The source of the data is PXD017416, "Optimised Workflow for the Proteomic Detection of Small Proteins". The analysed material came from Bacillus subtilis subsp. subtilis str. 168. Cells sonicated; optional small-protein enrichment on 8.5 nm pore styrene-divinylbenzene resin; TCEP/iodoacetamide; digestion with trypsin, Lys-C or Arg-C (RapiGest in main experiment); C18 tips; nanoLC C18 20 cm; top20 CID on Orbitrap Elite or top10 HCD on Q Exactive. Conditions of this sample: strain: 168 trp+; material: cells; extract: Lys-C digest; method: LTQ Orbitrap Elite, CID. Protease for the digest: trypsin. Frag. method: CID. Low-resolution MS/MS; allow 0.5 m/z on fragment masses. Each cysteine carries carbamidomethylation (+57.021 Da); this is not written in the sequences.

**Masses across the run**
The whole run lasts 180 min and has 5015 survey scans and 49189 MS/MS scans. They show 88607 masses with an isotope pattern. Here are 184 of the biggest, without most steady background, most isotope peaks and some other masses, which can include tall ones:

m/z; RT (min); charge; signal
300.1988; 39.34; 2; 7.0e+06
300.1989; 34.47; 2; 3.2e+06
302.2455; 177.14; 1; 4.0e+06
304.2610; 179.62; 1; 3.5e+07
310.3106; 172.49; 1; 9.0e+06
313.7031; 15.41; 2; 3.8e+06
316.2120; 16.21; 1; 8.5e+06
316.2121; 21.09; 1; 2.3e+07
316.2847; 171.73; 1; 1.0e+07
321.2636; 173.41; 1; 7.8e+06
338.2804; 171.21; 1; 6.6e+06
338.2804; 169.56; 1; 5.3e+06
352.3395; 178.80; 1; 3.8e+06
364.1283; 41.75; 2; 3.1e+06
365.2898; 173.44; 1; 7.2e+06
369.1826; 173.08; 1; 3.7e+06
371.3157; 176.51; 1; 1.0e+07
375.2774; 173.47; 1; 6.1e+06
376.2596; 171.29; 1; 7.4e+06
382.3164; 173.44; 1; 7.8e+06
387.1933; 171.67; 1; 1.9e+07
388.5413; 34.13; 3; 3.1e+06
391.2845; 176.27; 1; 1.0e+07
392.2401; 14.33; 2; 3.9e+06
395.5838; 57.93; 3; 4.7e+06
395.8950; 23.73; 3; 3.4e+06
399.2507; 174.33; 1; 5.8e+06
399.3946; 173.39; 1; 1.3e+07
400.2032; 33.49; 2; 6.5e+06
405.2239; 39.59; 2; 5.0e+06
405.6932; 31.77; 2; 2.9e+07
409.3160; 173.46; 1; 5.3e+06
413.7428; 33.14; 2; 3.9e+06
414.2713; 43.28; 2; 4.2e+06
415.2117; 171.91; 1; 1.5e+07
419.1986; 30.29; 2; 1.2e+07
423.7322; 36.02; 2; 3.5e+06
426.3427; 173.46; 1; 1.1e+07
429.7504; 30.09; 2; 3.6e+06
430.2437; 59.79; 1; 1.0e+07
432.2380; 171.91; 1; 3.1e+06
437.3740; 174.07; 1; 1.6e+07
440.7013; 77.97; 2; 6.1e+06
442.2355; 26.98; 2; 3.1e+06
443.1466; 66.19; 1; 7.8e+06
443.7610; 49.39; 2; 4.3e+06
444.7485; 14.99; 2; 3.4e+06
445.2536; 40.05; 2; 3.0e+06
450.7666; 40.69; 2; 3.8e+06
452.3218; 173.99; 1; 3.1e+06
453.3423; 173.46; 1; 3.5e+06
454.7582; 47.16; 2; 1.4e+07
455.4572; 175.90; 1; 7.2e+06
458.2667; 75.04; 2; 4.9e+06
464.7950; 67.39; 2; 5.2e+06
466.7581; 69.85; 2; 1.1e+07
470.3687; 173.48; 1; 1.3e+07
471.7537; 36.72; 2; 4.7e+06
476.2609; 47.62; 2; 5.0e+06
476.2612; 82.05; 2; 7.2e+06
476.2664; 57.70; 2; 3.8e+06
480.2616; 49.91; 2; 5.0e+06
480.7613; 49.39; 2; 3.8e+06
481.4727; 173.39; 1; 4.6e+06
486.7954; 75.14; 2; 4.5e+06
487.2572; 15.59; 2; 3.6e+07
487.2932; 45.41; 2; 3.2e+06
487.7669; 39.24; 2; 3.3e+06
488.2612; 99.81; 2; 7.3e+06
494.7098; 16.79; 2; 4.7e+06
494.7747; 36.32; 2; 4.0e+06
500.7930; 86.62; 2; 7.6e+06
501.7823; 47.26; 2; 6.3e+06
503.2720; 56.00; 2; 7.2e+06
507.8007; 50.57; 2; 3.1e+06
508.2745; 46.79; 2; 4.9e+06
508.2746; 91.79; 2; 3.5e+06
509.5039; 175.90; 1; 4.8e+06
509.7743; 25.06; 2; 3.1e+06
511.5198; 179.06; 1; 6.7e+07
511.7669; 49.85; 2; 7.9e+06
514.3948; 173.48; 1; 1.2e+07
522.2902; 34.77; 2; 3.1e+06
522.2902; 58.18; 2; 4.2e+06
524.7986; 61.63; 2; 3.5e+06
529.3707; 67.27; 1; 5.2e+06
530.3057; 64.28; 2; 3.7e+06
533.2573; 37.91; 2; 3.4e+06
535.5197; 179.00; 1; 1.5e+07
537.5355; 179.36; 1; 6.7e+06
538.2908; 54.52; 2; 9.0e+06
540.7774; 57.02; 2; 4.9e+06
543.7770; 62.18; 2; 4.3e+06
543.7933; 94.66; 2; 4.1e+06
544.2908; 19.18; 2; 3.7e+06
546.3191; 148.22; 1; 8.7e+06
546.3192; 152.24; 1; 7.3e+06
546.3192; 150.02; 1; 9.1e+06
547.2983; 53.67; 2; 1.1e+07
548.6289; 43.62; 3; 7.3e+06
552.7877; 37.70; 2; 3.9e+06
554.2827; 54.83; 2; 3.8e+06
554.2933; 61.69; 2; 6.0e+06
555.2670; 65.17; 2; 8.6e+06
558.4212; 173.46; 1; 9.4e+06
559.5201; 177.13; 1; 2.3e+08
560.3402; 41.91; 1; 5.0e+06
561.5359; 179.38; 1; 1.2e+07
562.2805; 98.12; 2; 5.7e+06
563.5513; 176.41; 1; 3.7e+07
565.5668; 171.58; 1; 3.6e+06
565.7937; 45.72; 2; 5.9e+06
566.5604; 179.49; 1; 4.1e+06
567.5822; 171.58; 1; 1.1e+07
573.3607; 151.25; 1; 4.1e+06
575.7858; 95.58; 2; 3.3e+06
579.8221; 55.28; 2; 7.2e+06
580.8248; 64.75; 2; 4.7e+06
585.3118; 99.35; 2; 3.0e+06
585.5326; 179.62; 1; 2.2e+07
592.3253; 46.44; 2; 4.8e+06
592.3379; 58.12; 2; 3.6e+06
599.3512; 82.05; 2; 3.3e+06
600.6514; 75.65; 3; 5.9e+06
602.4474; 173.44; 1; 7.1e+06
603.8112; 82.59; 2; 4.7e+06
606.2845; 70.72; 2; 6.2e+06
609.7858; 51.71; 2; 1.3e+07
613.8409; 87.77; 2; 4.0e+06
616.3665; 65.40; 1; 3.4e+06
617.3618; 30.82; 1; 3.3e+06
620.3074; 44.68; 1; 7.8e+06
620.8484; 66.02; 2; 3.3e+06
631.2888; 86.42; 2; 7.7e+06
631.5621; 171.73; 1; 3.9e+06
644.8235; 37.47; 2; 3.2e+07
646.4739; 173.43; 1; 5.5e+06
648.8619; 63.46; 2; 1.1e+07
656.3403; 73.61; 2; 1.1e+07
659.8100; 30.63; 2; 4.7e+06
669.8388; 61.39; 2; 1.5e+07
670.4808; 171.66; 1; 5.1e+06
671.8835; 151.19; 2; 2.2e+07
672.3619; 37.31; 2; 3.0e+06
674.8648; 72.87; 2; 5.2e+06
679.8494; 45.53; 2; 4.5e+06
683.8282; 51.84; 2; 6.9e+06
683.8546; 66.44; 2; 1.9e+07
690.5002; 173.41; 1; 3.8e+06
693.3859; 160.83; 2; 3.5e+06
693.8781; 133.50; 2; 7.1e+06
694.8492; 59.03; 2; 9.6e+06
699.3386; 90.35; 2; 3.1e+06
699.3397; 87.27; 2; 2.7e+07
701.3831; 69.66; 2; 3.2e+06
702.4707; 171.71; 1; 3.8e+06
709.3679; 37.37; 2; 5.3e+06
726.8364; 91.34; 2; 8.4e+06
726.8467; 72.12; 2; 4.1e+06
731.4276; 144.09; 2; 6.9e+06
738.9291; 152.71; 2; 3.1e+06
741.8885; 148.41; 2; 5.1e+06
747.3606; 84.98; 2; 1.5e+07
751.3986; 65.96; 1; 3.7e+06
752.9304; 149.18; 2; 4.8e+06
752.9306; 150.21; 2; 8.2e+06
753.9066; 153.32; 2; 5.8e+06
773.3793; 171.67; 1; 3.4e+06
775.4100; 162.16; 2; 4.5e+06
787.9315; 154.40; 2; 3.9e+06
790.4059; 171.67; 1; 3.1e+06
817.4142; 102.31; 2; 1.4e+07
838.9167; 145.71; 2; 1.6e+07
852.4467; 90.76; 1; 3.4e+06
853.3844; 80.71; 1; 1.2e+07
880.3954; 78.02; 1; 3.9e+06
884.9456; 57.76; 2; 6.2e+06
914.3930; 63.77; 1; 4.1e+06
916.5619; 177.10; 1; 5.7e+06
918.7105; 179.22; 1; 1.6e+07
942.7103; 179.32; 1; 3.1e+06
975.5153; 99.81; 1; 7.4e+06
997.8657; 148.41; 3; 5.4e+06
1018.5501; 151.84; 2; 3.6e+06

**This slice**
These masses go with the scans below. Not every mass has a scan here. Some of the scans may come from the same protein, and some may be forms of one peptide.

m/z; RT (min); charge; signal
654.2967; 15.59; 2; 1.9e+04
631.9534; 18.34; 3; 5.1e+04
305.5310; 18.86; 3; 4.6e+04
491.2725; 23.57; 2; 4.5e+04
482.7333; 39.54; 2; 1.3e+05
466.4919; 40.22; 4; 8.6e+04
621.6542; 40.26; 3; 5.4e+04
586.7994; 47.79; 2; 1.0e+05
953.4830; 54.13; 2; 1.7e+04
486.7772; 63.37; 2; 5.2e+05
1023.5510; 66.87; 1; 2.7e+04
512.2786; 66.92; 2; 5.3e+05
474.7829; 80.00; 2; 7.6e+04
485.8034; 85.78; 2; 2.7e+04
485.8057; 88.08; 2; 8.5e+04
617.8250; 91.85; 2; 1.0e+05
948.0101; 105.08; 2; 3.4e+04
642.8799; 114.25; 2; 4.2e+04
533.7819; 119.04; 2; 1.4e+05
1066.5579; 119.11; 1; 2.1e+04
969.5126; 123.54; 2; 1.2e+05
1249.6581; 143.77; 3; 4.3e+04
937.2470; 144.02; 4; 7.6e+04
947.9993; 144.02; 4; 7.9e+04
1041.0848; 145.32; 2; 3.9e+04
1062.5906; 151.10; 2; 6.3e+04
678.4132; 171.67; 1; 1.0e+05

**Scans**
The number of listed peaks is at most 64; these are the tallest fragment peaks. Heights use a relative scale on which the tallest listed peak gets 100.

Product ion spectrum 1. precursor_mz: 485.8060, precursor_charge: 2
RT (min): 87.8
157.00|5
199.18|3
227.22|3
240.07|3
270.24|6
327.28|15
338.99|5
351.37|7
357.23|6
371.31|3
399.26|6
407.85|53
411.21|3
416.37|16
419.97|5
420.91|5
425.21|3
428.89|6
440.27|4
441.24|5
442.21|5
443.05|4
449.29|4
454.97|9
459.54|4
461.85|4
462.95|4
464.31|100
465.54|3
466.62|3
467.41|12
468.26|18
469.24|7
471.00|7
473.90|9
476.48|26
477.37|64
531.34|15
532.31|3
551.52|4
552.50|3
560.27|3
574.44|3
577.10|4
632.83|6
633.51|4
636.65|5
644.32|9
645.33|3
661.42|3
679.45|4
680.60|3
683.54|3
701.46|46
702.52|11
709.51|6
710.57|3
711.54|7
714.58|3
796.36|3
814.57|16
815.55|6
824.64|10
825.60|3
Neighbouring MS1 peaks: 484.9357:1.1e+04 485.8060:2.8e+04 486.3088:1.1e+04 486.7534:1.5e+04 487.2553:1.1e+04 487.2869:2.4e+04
Peaks accounted for: [(416.37, "y3 +RIK"), (531.34, "y4 +D"), (644.32, "y5 +I"), (701.46, "y6 +G"), (814.57, "y7 +I"), (407.85, "y7++"), (270.24, "b2 +(carb)-II"), (327.28, "b3 +G"), (440.27, "b4 +I"), (711.54, "b6 +DR"), (824.64, "b7 +I"), (532.31, "y4 iso1"), (645.33, "y5 iso1"), (702.52, "y6 iso1"), (815.55, "y7 iso1"), (825.60, "b7 iso1")]
ID: (carb)-IIGIDRIK (prob. 85%)

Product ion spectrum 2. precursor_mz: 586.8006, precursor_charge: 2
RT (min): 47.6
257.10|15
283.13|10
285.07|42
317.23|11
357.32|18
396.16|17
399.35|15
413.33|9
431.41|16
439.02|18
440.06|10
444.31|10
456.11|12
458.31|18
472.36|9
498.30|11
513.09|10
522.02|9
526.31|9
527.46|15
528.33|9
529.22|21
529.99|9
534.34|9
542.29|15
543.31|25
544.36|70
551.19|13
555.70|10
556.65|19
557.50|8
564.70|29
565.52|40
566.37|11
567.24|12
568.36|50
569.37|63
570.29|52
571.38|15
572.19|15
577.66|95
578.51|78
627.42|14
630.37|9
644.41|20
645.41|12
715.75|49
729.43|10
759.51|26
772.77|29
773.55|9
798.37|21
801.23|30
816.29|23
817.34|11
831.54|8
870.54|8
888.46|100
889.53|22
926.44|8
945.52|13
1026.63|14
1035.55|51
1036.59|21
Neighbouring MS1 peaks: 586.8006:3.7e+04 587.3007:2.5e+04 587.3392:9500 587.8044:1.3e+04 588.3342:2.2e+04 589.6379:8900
Peaks accounted for: [(357.32, "y3 +PIK"), (444.31, "y4 +S"), (543.31, "y5 +V"), (644.41, "y6 +T"), (759.51, "y7 +D"), (888.46, "y8 +E"), (1035.55, "y9 +F"), (285.07, "b2 +HF"), (529.22, "b4 +ED"), (630.37, "b5 +T"), (729.43, "b6 +V"), (816.29, "b7 +S"), (1026.63, "b9 +PI"), (526.31, "y5-NH3"), (627.42, "y6-NH3"), (396.16, "b3-H2O"), (798.37, "b7-H2O"), (257.10, "a2"), (577.66, "parent-H2O++"), (817.34, "b7 iso1"), (889.53, "y8 iso1"), (1036.59, "y9 iso1")]
ID: HFEDTVSPIK (prob. 99%)

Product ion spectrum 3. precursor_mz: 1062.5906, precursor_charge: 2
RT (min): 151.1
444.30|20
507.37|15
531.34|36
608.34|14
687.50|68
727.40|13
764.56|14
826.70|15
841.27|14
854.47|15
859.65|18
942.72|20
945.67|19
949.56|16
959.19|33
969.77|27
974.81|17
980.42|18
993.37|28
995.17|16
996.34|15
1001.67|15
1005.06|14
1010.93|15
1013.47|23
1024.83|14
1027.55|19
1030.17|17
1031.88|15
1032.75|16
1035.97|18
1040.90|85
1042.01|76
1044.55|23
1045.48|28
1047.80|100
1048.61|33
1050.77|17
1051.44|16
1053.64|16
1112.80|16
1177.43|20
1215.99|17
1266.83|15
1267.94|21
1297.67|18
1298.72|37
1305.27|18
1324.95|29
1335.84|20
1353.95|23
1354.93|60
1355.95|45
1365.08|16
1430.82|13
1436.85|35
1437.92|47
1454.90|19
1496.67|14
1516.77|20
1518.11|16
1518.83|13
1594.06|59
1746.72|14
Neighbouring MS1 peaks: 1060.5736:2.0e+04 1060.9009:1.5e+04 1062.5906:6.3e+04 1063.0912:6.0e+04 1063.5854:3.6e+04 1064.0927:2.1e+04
Peaks accounted for: no ion series assigned
ID: no confident match

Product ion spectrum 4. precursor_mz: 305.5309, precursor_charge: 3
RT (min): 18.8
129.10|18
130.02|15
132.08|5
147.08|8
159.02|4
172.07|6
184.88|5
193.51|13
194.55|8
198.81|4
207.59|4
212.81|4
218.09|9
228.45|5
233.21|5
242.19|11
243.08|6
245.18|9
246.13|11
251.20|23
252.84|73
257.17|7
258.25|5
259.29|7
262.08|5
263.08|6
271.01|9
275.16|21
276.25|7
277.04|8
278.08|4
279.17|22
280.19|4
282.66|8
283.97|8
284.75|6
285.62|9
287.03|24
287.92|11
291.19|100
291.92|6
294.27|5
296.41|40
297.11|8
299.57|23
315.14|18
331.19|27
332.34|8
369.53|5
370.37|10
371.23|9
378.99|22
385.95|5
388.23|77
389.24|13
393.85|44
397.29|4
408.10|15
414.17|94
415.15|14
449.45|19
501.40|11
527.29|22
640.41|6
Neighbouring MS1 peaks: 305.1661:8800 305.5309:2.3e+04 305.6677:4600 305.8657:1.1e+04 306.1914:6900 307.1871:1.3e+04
Peaks accounted for: [(147.08, "y1 +K"), (275.16, "y2 +K"), (388.23, "y3 +I"), (501.40, "y4 +L"), (251.20, "y4++"), (378.99, "y6++ +RV"), (252.84, "y6+++"), (159.02, "b1 +(carb)-D"), (315.14, "b2 +R"), (414.17, "b3 +V"), (527.29, "b4 +L"), (640.41, "b5 +I"), (129.10, "y1-H2O"), (297.11, "b2-H2O"), (299.57, "parent-H2O+++"), (389.24, "y3 iso1"), (415.15, "b3 iso1")]
ID: (carb)-DRVLIKK (prob. 80%); else HLYIIKK (prob. 5%)
The fragments do not clearly separate these candidates.

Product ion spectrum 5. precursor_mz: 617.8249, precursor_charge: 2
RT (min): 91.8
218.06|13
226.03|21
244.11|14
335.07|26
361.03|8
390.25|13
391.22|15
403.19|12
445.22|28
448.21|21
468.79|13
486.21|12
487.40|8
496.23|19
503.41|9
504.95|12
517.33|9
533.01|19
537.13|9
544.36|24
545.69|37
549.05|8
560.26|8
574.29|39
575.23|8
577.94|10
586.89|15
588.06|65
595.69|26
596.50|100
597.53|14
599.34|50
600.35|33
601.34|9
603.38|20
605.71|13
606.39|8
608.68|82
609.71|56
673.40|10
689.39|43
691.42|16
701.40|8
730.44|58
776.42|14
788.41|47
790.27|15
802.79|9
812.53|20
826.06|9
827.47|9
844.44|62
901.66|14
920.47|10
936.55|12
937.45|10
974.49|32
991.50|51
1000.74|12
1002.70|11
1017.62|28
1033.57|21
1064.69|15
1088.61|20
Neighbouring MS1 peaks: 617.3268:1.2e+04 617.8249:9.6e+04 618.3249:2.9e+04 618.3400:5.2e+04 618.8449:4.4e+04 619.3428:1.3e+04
Peaks accounted for: [(218.06, "y2 +AK"), (445.22, "y4 +NI"), (544.36, "y5 +V"), (673.40, "y6 +E"), (730.44, "y7 +G"), (844.44, "y8 +N"), (991.50, "y9 +F"), (496.23, "y9++"), (545.69, "y10++ +V"), (244.11, "b2 +(carb)-TV"), (391.22, "b3 +F"), (691.42, "b6 +NGE"), (790.27, "b7 +V"), (1017.62, "b9 +NI"), (1088.61, "b10 +A"), (827.47, "y8-NH3"), (974.49, "y9-NH3"), (226.03, "b2-H2O"), (608.68, "parent-H2O++")]
ID: (carb)-TVFNGEVNIAK (prob. 75%)

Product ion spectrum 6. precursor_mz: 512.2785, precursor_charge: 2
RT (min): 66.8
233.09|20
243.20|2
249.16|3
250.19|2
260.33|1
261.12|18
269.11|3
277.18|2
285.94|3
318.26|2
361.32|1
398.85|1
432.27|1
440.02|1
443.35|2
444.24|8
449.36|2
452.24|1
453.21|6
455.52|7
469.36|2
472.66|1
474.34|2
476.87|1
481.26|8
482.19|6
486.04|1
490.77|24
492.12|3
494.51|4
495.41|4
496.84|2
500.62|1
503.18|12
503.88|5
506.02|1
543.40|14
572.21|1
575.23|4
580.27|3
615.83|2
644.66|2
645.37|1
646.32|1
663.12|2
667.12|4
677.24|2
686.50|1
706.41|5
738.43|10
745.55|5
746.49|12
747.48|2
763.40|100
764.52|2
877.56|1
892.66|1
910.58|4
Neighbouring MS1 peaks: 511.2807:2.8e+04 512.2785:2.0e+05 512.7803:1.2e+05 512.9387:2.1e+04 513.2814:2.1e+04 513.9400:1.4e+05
Peaks accounted for: [(444.24, "y4"), (543.40, "y5 +V"), (706.41, "y6 +Y"), (763.40, "y7 +G"), (910.58, "y8 +F"), (261.12, "b2 +LF"), (318.26, "b3 +G"), (481.26, "b4 +Y"), (580.27, "b5 +V"), (677.24, "b6 +P"), (233.09, "a2"), (453.21, "a4"), (503.18, "parent-H2O++"), (764.52, "y7 iso1")]
ID: LFGYVPAEK (prob. 99%)

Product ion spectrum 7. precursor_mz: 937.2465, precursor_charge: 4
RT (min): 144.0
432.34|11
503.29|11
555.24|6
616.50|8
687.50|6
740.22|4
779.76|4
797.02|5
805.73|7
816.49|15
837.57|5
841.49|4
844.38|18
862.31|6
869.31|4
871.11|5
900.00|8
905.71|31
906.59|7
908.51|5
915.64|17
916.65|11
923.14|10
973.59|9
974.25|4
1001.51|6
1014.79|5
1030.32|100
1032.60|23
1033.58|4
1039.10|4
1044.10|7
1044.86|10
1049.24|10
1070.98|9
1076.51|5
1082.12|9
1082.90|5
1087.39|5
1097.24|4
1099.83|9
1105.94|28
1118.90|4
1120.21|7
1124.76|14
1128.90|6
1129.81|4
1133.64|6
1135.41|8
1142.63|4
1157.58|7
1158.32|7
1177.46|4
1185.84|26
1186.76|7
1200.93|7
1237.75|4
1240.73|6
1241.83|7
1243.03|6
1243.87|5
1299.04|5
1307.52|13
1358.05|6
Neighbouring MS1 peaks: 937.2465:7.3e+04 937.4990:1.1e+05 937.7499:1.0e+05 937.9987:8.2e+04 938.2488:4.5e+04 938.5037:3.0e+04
Peaks accounted for: [(432.34, "y4"), (503.29, "y5 +A"), (616.50, "y6 +L"), (687.50, "y7 +A"), (816.49, "y8 +E"), (1032.60, "y10 +SE"), (1133.64, "y11 +T"), (973.59, "b18++"), (1030.32, "b19++ +L"), (1185.84, "b22++ +PTI"), (1307.52, "b24++ +DQ"), (905.71, "b25+++ +T"), (1082.12, "b30+++"), (1105.94, "b31+++ +A"), (1124.76, "b32+++ +G")]
ID: LAVQSTDHPTALVLTRQNLPTIDQTSEEALAGVEK (prob. 99%)

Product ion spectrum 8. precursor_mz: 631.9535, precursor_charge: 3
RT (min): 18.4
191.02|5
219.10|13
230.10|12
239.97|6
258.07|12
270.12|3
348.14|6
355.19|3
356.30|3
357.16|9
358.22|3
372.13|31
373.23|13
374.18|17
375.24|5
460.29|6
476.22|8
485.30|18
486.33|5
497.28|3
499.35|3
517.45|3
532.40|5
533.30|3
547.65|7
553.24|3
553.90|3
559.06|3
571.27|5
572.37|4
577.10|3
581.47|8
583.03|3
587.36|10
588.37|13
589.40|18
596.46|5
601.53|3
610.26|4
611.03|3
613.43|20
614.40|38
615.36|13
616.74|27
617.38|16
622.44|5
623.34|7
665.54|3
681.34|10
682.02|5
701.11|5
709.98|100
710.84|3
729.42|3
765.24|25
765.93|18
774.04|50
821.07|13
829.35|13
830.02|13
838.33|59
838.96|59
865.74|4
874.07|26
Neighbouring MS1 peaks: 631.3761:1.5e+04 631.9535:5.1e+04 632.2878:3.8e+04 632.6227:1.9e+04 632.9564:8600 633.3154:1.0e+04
Peaks accounted for: [(460.29, "y8++"), (616.74, "y11++ +AQN"), (681.34, "y12++ +E"), (709.98, "y13++ +G"), (874.07, "y16++ +AEQ"), (476.22, "b4"), (587.36, "y5-H2O"), (191.02, "a2"), (219.10, "y2 or b2"), (774.04, "y14++ or b14++"), (829.35, "b15-H2O++ or y15-H2O++"), (838.33, "y15++ or b15++")]
ID: FAEQGEAQNGEKKEEEA (prob. 99%)

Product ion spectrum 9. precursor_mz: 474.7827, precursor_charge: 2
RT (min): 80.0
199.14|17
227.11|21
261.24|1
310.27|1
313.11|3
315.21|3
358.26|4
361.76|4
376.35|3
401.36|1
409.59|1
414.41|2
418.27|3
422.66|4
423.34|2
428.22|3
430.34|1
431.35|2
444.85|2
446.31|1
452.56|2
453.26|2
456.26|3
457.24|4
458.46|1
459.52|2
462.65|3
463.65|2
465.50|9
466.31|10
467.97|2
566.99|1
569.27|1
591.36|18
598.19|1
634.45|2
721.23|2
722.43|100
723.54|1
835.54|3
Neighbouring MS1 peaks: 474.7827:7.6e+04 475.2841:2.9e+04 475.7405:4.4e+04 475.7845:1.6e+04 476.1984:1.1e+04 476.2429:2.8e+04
Peaks accounted for: [(315.21, "y3 +PAK"), (428.22, "y4 +L"), (591.36, "y5 +Y"), (722.43, "y6 +M"), (361.76, "y6++"), (835.54, "y7 +L"), (418.27, "y7++"), (227.11, "b2 +LL"), (358.26, "b3 +M"), (634.45, "b5 +YL"), (199.14, "a2"), (465.50, "parent-H2O++"), (723.54, "y6 iso1")]
ID: LLMYLPAK (prob. 99%)

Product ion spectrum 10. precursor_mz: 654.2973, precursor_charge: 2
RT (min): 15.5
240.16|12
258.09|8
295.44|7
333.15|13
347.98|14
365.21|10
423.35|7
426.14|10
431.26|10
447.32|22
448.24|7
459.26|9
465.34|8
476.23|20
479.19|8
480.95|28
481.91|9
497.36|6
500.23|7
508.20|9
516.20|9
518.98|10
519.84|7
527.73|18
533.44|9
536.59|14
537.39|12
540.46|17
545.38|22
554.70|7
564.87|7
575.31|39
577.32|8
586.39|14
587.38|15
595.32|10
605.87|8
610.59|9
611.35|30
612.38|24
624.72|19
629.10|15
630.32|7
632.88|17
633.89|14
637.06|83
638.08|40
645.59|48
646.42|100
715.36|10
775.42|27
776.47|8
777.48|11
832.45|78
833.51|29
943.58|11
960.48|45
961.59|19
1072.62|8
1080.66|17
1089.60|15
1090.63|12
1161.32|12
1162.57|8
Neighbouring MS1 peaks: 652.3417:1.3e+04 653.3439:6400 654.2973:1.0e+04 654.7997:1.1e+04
Peaks accounted for: [(333.15, "y3 +GEK"), (447.32, "y4 +N"), (575.31, "y5 +Q"), (646.42, "y6 +A"), (775.42, "y7 +E"), (832.45, "y8 +G"), (960.48, "y9 +Q"), (480.95, "y9++"), (1089.60, "y10 +E"), (545.38, "y10++"), (476.23, "b4"), (533.44, "b5 +G"), (1072.62, "y10-NH3"), (459.26, "b4-NH3"), (516.20, "b5-NH3"), (715.36, "b7-H2O"), (645.59, "parent-H2O++"), (776.47, "y7 iso1"), (833.51, "y8 iso1"), (961.59, "y9 iso1"), (1090.63, "y10 iso1")]
ID: FAEQGEAQNGEK (prob. 99%)

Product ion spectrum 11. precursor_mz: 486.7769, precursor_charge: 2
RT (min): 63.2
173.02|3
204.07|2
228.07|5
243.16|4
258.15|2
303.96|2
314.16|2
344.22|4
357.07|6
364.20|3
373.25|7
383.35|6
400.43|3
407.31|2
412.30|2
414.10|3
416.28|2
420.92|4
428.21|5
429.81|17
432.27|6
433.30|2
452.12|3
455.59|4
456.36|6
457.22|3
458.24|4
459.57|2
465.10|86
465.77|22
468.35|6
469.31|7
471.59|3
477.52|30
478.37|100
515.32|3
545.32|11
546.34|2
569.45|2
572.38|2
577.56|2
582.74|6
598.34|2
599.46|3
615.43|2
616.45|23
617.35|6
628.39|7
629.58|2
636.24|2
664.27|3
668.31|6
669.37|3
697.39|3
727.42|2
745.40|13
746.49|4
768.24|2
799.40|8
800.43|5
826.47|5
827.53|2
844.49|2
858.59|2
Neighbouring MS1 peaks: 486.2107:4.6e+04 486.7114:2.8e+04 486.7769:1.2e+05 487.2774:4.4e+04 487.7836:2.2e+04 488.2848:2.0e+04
Peaks accounted for: [(432.27, "y3 +REK"), (545.32, "y4 +L"), (616.45, "y5 +A"), (745.40, "y6 +E"), (373.25, "y6++"), (429.81, "y7++ +L"), (228.07, "b2 +(carb)-AL"), (428.21, "b4 +EA"), (697.39, "b6 +LR"), (826.47, "b7 +E"), (727.42, "y6-H2O"), (477.52, "parent-H2O++"), (433.30, "y3 iso1"), (546.34, "y4 iso1"), (617.35, "y5 iso1"), (746.49, "y6 iso1"), (827.53, "b7 iso1")]
ID: (carb)-ALEALREK (prob. 85%)

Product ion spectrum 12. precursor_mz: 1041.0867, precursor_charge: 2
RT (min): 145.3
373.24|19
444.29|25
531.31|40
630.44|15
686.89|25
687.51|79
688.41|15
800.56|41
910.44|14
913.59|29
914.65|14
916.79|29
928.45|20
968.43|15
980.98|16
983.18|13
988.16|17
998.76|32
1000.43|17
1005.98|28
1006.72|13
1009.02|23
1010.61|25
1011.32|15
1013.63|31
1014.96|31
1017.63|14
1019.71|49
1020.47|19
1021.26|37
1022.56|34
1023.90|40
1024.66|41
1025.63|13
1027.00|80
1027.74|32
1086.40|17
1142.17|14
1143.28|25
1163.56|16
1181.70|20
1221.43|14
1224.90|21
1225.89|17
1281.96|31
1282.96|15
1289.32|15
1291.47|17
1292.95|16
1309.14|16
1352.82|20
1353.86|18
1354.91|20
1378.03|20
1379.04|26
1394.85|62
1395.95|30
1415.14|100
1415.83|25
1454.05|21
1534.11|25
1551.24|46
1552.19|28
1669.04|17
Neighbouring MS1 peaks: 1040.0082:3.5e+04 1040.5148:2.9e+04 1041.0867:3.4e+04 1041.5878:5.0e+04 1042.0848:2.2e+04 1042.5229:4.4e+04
Peaks accounted for: [(373.24, "y3 +PEK"), (444.29, "y4 +A"), (531.31, "y5 +S"), (630.44, "y6 +V"), (687.51, "y7 +G"), (800.56, "y8 +I"), (913.59, "y9 +L"), (1454.05, "y14"), (1005.98, "y19++"), (1281.96, "b12"), (1394.85, "b13 +I"), (910.44, "b9-NH3"), (1022.56, "b10-H2O"), (688.41, "y7 iso1"), (914.65, "y9 iso1"), (1282.96, "b12 iso1"), (1395.95, "b13 iso1")]
ID: ATQITLNNALQLIGVSAPEK (prob. 99%)

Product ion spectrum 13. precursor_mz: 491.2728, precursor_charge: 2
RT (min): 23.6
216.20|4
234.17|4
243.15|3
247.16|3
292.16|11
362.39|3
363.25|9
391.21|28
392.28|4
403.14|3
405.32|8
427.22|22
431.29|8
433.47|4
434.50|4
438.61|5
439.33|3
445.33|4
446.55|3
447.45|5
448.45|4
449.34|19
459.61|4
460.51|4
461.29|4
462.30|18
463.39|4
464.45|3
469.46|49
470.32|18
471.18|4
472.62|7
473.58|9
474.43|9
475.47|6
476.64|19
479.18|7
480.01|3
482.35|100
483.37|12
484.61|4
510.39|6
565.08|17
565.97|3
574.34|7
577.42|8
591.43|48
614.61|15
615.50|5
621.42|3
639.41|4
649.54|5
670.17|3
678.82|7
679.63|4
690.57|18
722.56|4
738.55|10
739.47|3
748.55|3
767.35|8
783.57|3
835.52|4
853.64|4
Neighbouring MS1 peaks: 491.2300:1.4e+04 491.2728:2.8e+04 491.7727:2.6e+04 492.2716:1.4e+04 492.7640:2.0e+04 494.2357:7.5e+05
Peaks accounted for: [(234.17, "y2 +SK"), (405.32, "y3 +K(carb)"), (591.43, "y5 +VS"), (690.57, "y6 +V"), (853.64, "y7 +Y"), (427.22, "y7++"), (292.16, "b3 +GAY"), (391.21, "b4 +V"), (577.42, "b6 +VS"), (748.55, "b7 +K(carb)"), (216.20, "y2-H2O"), (474.43, "y4-H2O"), (574.34, "y5-NH3"), (363.25, "a4"), (462.30, "a5"), (482.35, "parent-H2O++"), (392.28, "b4 iso1")]
ID: GAYVVSK(carb)SK (prob. 80%)

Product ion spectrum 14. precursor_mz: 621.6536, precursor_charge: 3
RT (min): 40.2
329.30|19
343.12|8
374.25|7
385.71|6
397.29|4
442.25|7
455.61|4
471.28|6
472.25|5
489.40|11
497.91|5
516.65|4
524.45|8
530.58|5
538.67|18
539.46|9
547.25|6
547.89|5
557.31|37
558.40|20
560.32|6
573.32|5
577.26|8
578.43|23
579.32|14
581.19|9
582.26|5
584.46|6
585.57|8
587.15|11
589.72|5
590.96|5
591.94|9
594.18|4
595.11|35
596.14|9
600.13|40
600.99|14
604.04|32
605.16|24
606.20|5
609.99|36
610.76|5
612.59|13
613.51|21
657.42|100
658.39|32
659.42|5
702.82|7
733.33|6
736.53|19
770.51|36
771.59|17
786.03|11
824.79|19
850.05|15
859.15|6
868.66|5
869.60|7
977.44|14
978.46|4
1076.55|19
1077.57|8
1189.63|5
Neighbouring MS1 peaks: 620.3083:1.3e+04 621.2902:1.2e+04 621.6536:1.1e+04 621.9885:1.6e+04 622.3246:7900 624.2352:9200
Peaks accounted for: [(374.25, "y3 +VKK"), (489.40, "y4 +D"), (560.32, "y5 +A"), (657.42, "y6 +P"), (329.30, "y6++"), (770.51, "y7 +L"), (869.60, "y8 +V"), (557.31, "y10++ +NE"), (824.79, "y14++"), (497.91, "b8++"), (547.25, "b9++ +V"), (604.04, "b10++ +L"), (471.28, "y4-H2O"), (442.25, "b4-H2O"), (733.33, "b6-H2O"), (736.53, "b13-H2O++"), (786.03, "b14-H2O++"), (850.05, "b15-H2O++"), (658.39, "y6 iso1"), (771.59, "y7 iso1")]
ID: QSDEYKNEVLPADVKK (prob. 99%)

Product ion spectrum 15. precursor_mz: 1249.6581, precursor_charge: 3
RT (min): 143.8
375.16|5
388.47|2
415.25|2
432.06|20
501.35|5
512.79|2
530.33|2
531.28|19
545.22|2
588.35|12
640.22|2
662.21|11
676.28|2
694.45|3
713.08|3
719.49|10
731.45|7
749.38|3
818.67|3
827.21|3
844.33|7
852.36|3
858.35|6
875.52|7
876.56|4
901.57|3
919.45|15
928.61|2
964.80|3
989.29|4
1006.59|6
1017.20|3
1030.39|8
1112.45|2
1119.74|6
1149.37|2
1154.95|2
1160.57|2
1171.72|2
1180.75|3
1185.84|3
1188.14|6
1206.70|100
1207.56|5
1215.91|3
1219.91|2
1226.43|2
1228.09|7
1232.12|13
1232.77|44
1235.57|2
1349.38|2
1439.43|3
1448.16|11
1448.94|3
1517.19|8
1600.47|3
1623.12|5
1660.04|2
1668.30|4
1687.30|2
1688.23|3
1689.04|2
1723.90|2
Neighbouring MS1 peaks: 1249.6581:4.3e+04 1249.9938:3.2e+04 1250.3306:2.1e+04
Peaks accounted for: [(375.16, "y3 +VEK"), (432.06, "y4 +G"), (1448.16, "y27++"), (1668.30, "y31++"), (852.36, "b8"), (1623.12, "b30++"), (415.25, "y4-NH3"), (1206.70, "a12")]
ID: LAVQSTDHPTALVLTRQN(deam)LPTIDQTSEEALAGVEK (prob. 45%); else LAVQSTDHPTALVLTRQ(deam)NLPTIDQTSEEALAGVEK (prob. 20%); else LAVQSTDHPTALVLTRQNLPTIDQ(deam)TSEEALAGVEK (prob. 10%)
These differ only in where the modification sits.

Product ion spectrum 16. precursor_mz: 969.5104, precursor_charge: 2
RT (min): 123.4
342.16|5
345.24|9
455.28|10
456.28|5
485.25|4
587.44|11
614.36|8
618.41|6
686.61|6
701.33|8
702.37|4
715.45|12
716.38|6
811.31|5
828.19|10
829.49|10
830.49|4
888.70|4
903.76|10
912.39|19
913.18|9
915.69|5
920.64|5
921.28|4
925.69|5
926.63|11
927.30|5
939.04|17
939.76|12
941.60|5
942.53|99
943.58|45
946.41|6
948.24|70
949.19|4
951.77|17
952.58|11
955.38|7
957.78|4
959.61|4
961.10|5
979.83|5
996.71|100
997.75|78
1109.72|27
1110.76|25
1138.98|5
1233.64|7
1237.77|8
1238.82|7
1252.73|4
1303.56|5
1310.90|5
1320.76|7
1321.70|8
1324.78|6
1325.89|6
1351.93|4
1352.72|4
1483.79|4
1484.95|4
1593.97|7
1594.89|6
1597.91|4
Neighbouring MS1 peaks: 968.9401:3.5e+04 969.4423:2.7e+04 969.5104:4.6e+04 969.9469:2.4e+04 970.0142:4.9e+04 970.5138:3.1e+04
Peaks accounted for: [(345.24, "y3 +TPK"), (587.44, "y5 +LE"), (686.61, "y6 +V"), (996.71, "y9 +PNV"), (1109.72, "y10 +I"), (1237.77, "y11 +Q"), (1324.78, "y12 +S"), (912.39, "y17++"), (485.25, "b5"), (614.36, "b6 +E"), (701.33, "b7 +S"), (829.49, "b8 +Q"), (942.53, "b9 +I"), (1252.73, "b12 +PNV"), (1593.97, "b15 +VLE"), (903.76, "y17-H2O++"), (702.37, "b7 iso1"), (830.49, "b8 iso1"), (943.58, "b9 iso1"), (997.75, "y9 iso1"), (1238.82, "y11 iso1"), (1594.89, "b15 iso1")]
ID: (carb)-AGLAEESQIPNVVLETPK (prob. 85%)

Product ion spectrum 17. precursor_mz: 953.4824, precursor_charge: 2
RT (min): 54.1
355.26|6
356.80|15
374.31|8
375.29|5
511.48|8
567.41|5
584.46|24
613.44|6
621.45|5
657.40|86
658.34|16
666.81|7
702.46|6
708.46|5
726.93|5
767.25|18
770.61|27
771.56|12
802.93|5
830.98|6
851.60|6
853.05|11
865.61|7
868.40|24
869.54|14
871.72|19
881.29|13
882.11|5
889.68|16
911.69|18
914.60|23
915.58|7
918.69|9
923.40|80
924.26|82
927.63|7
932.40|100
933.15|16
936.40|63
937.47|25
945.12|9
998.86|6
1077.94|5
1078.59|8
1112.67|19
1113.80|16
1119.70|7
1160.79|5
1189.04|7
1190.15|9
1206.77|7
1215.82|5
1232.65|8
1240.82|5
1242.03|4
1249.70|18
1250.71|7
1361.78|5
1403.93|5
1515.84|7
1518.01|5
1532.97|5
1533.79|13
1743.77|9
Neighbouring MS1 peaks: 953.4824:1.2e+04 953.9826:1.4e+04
Compared with scan 14, this peptide measures about 43.01 Da heavier. Shared peaks include scan 14's y3, y6, y7 and y8.
Peaks accounted for: [(374.31, "y3 +VKK"), (657.40, "y6 +PAD"), (770.61, "y7 +L"), (869.54, "y8 +V"), (1112.67, "y10 +NE"), (1240.82, "y11 +K"), (1403.93, "y12 +Y"), (702.46, "y12++"), (1532.97, "y13 +E"), (868.40, "y15++ +SD"), (1249.70, "b10"), (851.60, "y8-H2O"), (1232.65, "b10-NH3"), (767.25, "y13++ or b13++"), (658.34, "y6 iso1"), (771.56, "y7 iso1"), (1113.80, "y10 iso1"), (1250.71, "b10 iso1")]
ID: (carb)-QSDEYKNEVLPADVKK (prob. 75%)

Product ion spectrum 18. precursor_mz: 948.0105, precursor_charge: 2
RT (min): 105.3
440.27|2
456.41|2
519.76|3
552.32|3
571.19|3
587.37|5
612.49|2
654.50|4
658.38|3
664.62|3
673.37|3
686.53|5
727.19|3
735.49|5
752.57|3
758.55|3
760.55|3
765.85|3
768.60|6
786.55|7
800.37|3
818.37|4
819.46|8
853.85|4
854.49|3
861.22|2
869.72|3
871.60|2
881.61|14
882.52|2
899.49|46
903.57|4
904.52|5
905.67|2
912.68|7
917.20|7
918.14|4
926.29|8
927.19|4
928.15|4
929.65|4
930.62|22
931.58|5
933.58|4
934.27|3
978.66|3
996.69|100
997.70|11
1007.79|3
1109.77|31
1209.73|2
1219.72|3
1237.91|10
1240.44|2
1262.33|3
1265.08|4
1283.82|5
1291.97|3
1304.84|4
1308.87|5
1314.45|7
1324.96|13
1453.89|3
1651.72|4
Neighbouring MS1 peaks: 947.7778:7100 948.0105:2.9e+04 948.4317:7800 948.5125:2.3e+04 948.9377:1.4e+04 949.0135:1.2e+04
Relative to scan 16, this peptide measures about 43.00 Da lighter. The peaks in common include that scan's y5, y6, y9, y10, y11, y12 and y17++. Shifted by that mass: scan 16's b7 to 658.38, b8 to 786.55, b12 to 1209.73.
Peaks accounted for: [(587.37, "y5"), (686.53, "y6 +V"), (996.69, "y9 +PNV"), (1109.77, "y10 +I"), (1237.91, "y11 +Q"), (1324.96, "y12 +S"), (1453.89, "y13 +E"), (912.68, "y17++"), (658.38, "b7"), (786.55, "b8 +Q"), (1209.73, "b12"), (1308.87, "b13 +V"), (456.41, "y4-H2O"), (758.55, "a8"), (871.60, "a9"), (881.61, "b9-H2O or y8-H2O"), (899.49, "y8 or b9"), (997.70, "y9 iso1")]
ID: AGLAEESQIPNVVLETPK (prob. 99%)

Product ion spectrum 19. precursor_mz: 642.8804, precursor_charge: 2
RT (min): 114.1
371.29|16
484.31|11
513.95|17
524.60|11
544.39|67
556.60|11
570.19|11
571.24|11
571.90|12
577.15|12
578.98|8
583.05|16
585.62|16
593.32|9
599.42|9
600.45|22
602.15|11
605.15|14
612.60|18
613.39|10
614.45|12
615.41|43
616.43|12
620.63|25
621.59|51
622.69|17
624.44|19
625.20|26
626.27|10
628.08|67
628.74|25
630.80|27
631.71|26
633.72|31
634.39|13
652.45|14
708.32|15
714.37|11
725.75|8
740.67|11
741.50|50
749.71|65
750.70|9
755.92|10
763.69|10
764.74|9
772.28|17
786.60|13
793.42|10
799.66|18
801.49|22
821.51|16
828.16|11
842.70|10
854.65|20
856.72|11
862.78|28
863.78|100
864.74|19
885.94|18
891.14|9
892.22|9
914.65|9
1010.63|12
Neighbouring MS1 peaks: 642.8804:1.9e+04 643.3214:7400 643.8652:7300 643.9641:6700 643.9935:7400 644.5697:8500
Peaks accounted for: [(544.39, "y5"), (615.41, "y6 +A"), (714.37, "y7 +V"), (801.49, "y8 +S"), (914.65, "y9 +L"), (371.29, "b3 +(carb)-TLI"), (484.31, "b4 +L"), (741.50, "b7 +SVA"), (652.45, "b6-H2O"), (633.72, "parent-H2O++"), (616.43, "y6 iso1")]
ID: (carb)-TLILSVAPSNVK (prob. 85%)

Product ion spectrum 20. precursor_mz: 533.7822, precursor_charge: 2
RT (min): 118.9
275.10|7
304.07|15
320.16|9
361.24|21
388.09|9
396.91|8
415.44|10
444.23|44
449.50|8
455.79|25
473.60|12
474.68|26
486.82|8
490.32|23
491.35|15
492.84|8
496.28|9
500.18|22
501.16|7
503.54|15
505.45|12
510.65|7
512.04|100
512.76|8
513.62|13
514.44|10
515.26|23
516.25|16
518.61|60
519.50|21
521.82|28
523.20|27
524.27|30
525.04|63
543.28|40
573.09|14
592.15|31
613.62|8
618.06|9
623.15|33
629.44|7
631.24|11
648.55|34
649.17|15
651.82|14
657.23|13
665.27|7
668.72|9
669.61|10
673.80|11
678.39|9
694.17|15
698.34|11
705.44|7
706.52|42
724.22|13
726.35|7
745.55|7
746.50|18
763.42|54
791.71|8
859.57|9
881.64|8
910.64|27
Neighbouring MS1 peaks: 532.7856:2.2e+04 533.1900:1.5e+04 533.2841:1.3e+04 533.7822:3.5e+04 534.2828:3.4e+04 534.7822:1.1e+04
Against scan 6, this peptide measures about 43.01 Da heavier. Recurring here: that scan's y4, y5, y6 and y7. Moved by the same mass: scan 6's b2 to 304.07, b3 to 361.24, b4 to 524.27.
Peaks accounted for: [(444.23, "y4"), (543.28, "y5 +V"), (706.52, "y6 +Y"), (763.42, "y7 +G"), (455.79, "y8++ +F"), (304.07, "b2 +(carb)-LF"), (361.24, "b3 +G"), (524.27, "b4 +Y"), (745.55, "y7-H2O"), (525.04, "parent-H2O++")]
ID: (carb)-LFGYVPAEK (prob. 85%)

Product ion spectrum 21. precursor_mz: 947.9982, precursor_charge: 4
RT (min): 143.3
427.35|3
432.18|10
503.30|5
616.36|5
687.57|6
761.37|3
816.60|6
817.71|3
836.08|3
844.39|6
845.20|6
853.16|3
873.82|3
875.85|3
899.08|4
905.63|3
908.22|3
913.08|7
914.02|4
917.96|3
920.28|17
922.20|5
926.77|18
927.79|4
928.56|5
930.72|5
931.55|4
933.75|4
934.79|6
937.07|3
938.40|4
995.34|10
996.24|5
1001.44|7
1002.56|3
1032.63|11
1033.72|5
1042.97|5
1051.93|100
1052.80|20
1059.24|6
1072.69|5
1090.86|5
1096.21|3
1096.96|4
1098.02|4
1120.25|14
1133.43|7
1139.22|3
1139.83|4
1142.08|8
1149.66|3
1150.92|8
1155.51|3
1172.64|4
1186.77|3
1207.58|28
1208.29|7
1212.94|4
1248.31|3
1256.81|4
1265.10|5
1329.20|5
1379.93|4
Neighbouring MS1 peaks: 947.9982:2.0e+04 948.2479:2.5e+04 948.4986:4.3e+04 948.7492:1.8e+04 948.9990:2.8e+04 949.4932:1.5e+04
Against scan 7, the neutral mass is about 43.01 Da heavier. Recurring here: scan 7's y4, y5, y6, y7, y8 and y10. Shifted by that mass, divided by the ion's charge: that scan's b18++ to 995.34, b19++ to 1051.93, b25+++ to 920.28, b31+++ to 1120.25.
Peaks accounted for: [(432.18, "y4"), (503.30, "y5 +A"), (616.36, "y6 +L"), (687.57, "y7 +A"), (816.60, "y8 +E"), (1032.63, "y10 +SE"), (995.34, "b18++"), (1051.93, "b19++ +L"), (920.28, "b25+++"), (1120.25, "b31+++"), (1207.58, "b22++ or y22++"), (817.71, "y8 iso1"), (1033.72, "y10 iso1")]
ID: (carb)-LAVQSTDHPTALVLTRQNLPTIDQTSEEALAGVEK (prob. 55%)

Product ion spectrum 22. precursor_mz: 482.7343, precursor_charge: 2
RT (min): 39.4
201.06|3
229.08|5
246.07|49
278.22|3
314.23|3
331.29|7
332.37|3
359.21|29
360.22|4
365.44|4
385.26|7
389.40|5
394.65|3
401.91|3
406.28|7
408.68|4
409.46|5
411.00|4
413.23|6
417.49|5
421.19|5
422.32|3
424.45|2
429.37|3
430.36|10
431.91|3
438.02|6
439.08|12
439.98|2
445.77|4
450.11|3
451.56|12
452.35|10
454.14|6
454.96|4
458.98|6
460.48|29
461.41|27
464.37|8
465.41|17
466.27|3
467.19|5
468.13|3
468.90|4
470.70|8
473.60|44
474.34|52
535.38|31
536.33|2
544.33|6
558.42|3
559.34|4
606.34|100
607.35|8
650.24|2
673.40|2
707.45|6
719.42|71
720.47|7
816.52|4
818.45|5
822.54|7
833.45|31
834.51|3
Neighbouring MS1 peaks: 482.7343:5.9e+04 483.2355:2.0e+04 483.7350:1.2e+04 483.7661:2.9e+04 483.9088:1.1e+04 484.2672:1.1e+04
Peaks accounted for: [(278.22, "y2 +MK"), (406.28, "y3 +Q"), (535.38, "y4 +E"), (606.34, "y5 +A"), (719.42, "y6 +I"), (833.45, "y7 +N"), (246.07, "b2 +MN"), (359.21, "b3 +I"), (430.36, "b4 +A"), (559.34, "b5 +E"), (818.45, "b7 +QM"), (229.08, "b2-NH3"), (413.23, "b4-NH3"), (331.29, "a3"), (473.60, "parent-H2O++"), (536.33, "y4 iso1"), (607.35, "y5 iso1"), (720.47, "y6 iso1"), (834.51, "y7 iso1")]
ID: MNIAEQMK (prob. 99%)

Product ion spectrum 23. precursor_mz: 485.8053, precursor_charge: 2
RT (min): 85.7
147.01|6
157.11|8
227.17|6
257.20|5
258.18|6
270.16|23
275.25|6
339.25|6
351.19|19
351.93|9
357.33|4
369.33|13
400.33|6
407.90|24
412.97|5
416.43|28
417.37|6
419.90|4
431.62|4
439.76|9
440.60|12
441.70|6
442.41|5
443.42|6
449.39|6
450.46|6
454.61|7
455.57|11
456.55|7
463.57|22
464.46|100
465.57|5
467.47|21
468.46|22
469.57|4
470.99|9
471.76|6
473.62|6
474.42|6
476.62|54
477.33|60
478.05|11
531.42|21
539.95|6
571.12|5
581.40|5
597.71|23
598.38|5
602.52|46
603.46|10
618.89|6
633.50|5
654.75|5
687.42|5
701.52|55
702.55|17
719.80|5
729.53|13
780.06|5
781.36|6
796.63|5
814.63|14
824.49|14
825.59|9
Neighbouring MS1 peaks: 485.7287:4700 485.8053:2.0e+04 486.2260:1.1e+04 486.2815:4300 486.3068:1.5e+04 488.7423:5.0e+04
Same precursor as scan 1, but 2 min earlier. Shared peaks include scan 1's b2, b7, y3, y4, y6, y7 and y7++.
Peaks accounted for: [(416.43, "y3 +RIK"), (531.42, "y4 +D"), (701.52, "y6 +GI"), (814.63, "y7 +I"), (407.90, "y7++"), (157.11, "b1 +(carb)-I"), (270.16, "b2 +I"), (824.49, "b7"), (476.62, "parent-H2O++"), (417.37, "y3 iso1"), (702.55, "y6 iso1")]
ID: (carb)-IIGIDRIK (prob. 65%); else GVLVELKGR (prob. 5%)
The fragments do not clearly separate these candidates.

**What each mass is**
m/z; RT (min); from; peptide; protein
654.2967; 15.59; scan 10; FAEQGEAQNGEK; motA
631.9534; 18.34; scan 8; FAEQGEAQNGEKKEEEA; motA
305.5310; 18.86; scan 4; (carb)-DRVLIKK (uncertain); argS, if the peptide is right
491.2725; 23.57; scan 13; GAYVVSK(carb)SK (uncertain); tkt, if the peptide is right
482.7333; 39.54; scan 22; MNIAEQMK; argS
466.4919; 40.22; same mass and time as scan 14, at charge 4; QSDEYKNEVLPADVKK; tkt
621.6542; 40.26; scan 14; QSDEYKNEVLPADVKK; tkt
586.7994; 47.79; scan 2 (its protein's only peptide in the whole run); HFEDTVSPIK; yurQ (rests on one peptide)
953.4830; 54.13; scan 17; (carb)-QSDEYKNEVLPADVKK (uncertain); tkt, if the peptide is right
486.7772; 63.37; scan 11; (carb)-ALEALREK; argS
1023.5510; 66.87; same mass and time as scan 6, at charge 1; LFGYVPAEK; yhfI
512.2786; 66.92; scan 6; LFGYVPAEK; yhfI
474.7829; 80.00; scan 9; LLMYLPAK; motA
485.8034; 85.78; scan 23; (carb)-IIGIDRIK (uncertain); nfo, if the peptide is right
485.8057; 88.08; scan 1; (carb)-IIGIDRIK; nfo
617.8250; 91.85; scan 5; (carb)-TVFNGEVNIAK (uncertain); yhfI, if the peptide is right
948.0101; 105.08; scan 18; AGLAEESQIPNVVLETPK; argS
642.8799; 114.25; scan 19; (carb)-TLILSVAPSNVK; levE
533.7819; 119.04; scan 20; (carb)-LFGYVPAEK; yhfI
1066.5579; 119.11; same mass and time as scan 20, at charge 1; (carb)-LFGYVPAEK; yhfI
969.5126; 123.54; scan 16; (carb)-AGLAEESQIPNVVLETPK; argS
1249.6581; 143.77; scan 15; LAVQSTDHPTALVLTRQN(deam)LPTIDQTSEEALAGVEK (only a guess); tkt, if the peptide is right
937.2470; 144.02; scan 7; LAVQSTDHPTALVLTRQNLPTIDQTSEEALAGVEK; tkt
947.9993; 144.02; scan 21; (carb)-LAVQSTDHPTALVLTRQNLPTIDQTSEEALAGVEK (uncertain); tkt, if the peptide is right
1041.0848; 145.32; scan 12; ATQITLNNALQLIGVSAPEK; argS
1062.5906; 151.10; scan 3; unassigned; -
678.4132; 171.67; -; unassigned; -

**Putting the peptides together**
- Scans 7 and 14: 2 peptides of Transketolase (tkt, P45694). These scans cover residues 505-539 and 594-609 of its 667 residues. Scans 13, 15, 17 and 21 may belong here too.
- Scans 8, 9 and 10: 3 peptides of Motility protein A (motA, P28611). These scans cover residues 242-249 and 254-270 of its 270 residues.
- Scans 11, 12, 16, 18 and 22: 4 peptides of Arginine--tRNA ligase (argS, P46906). These scans cover residues 1-8, 22-39, 275-282 and 536-555 of its 556 residues. Scan 4 may belong here too.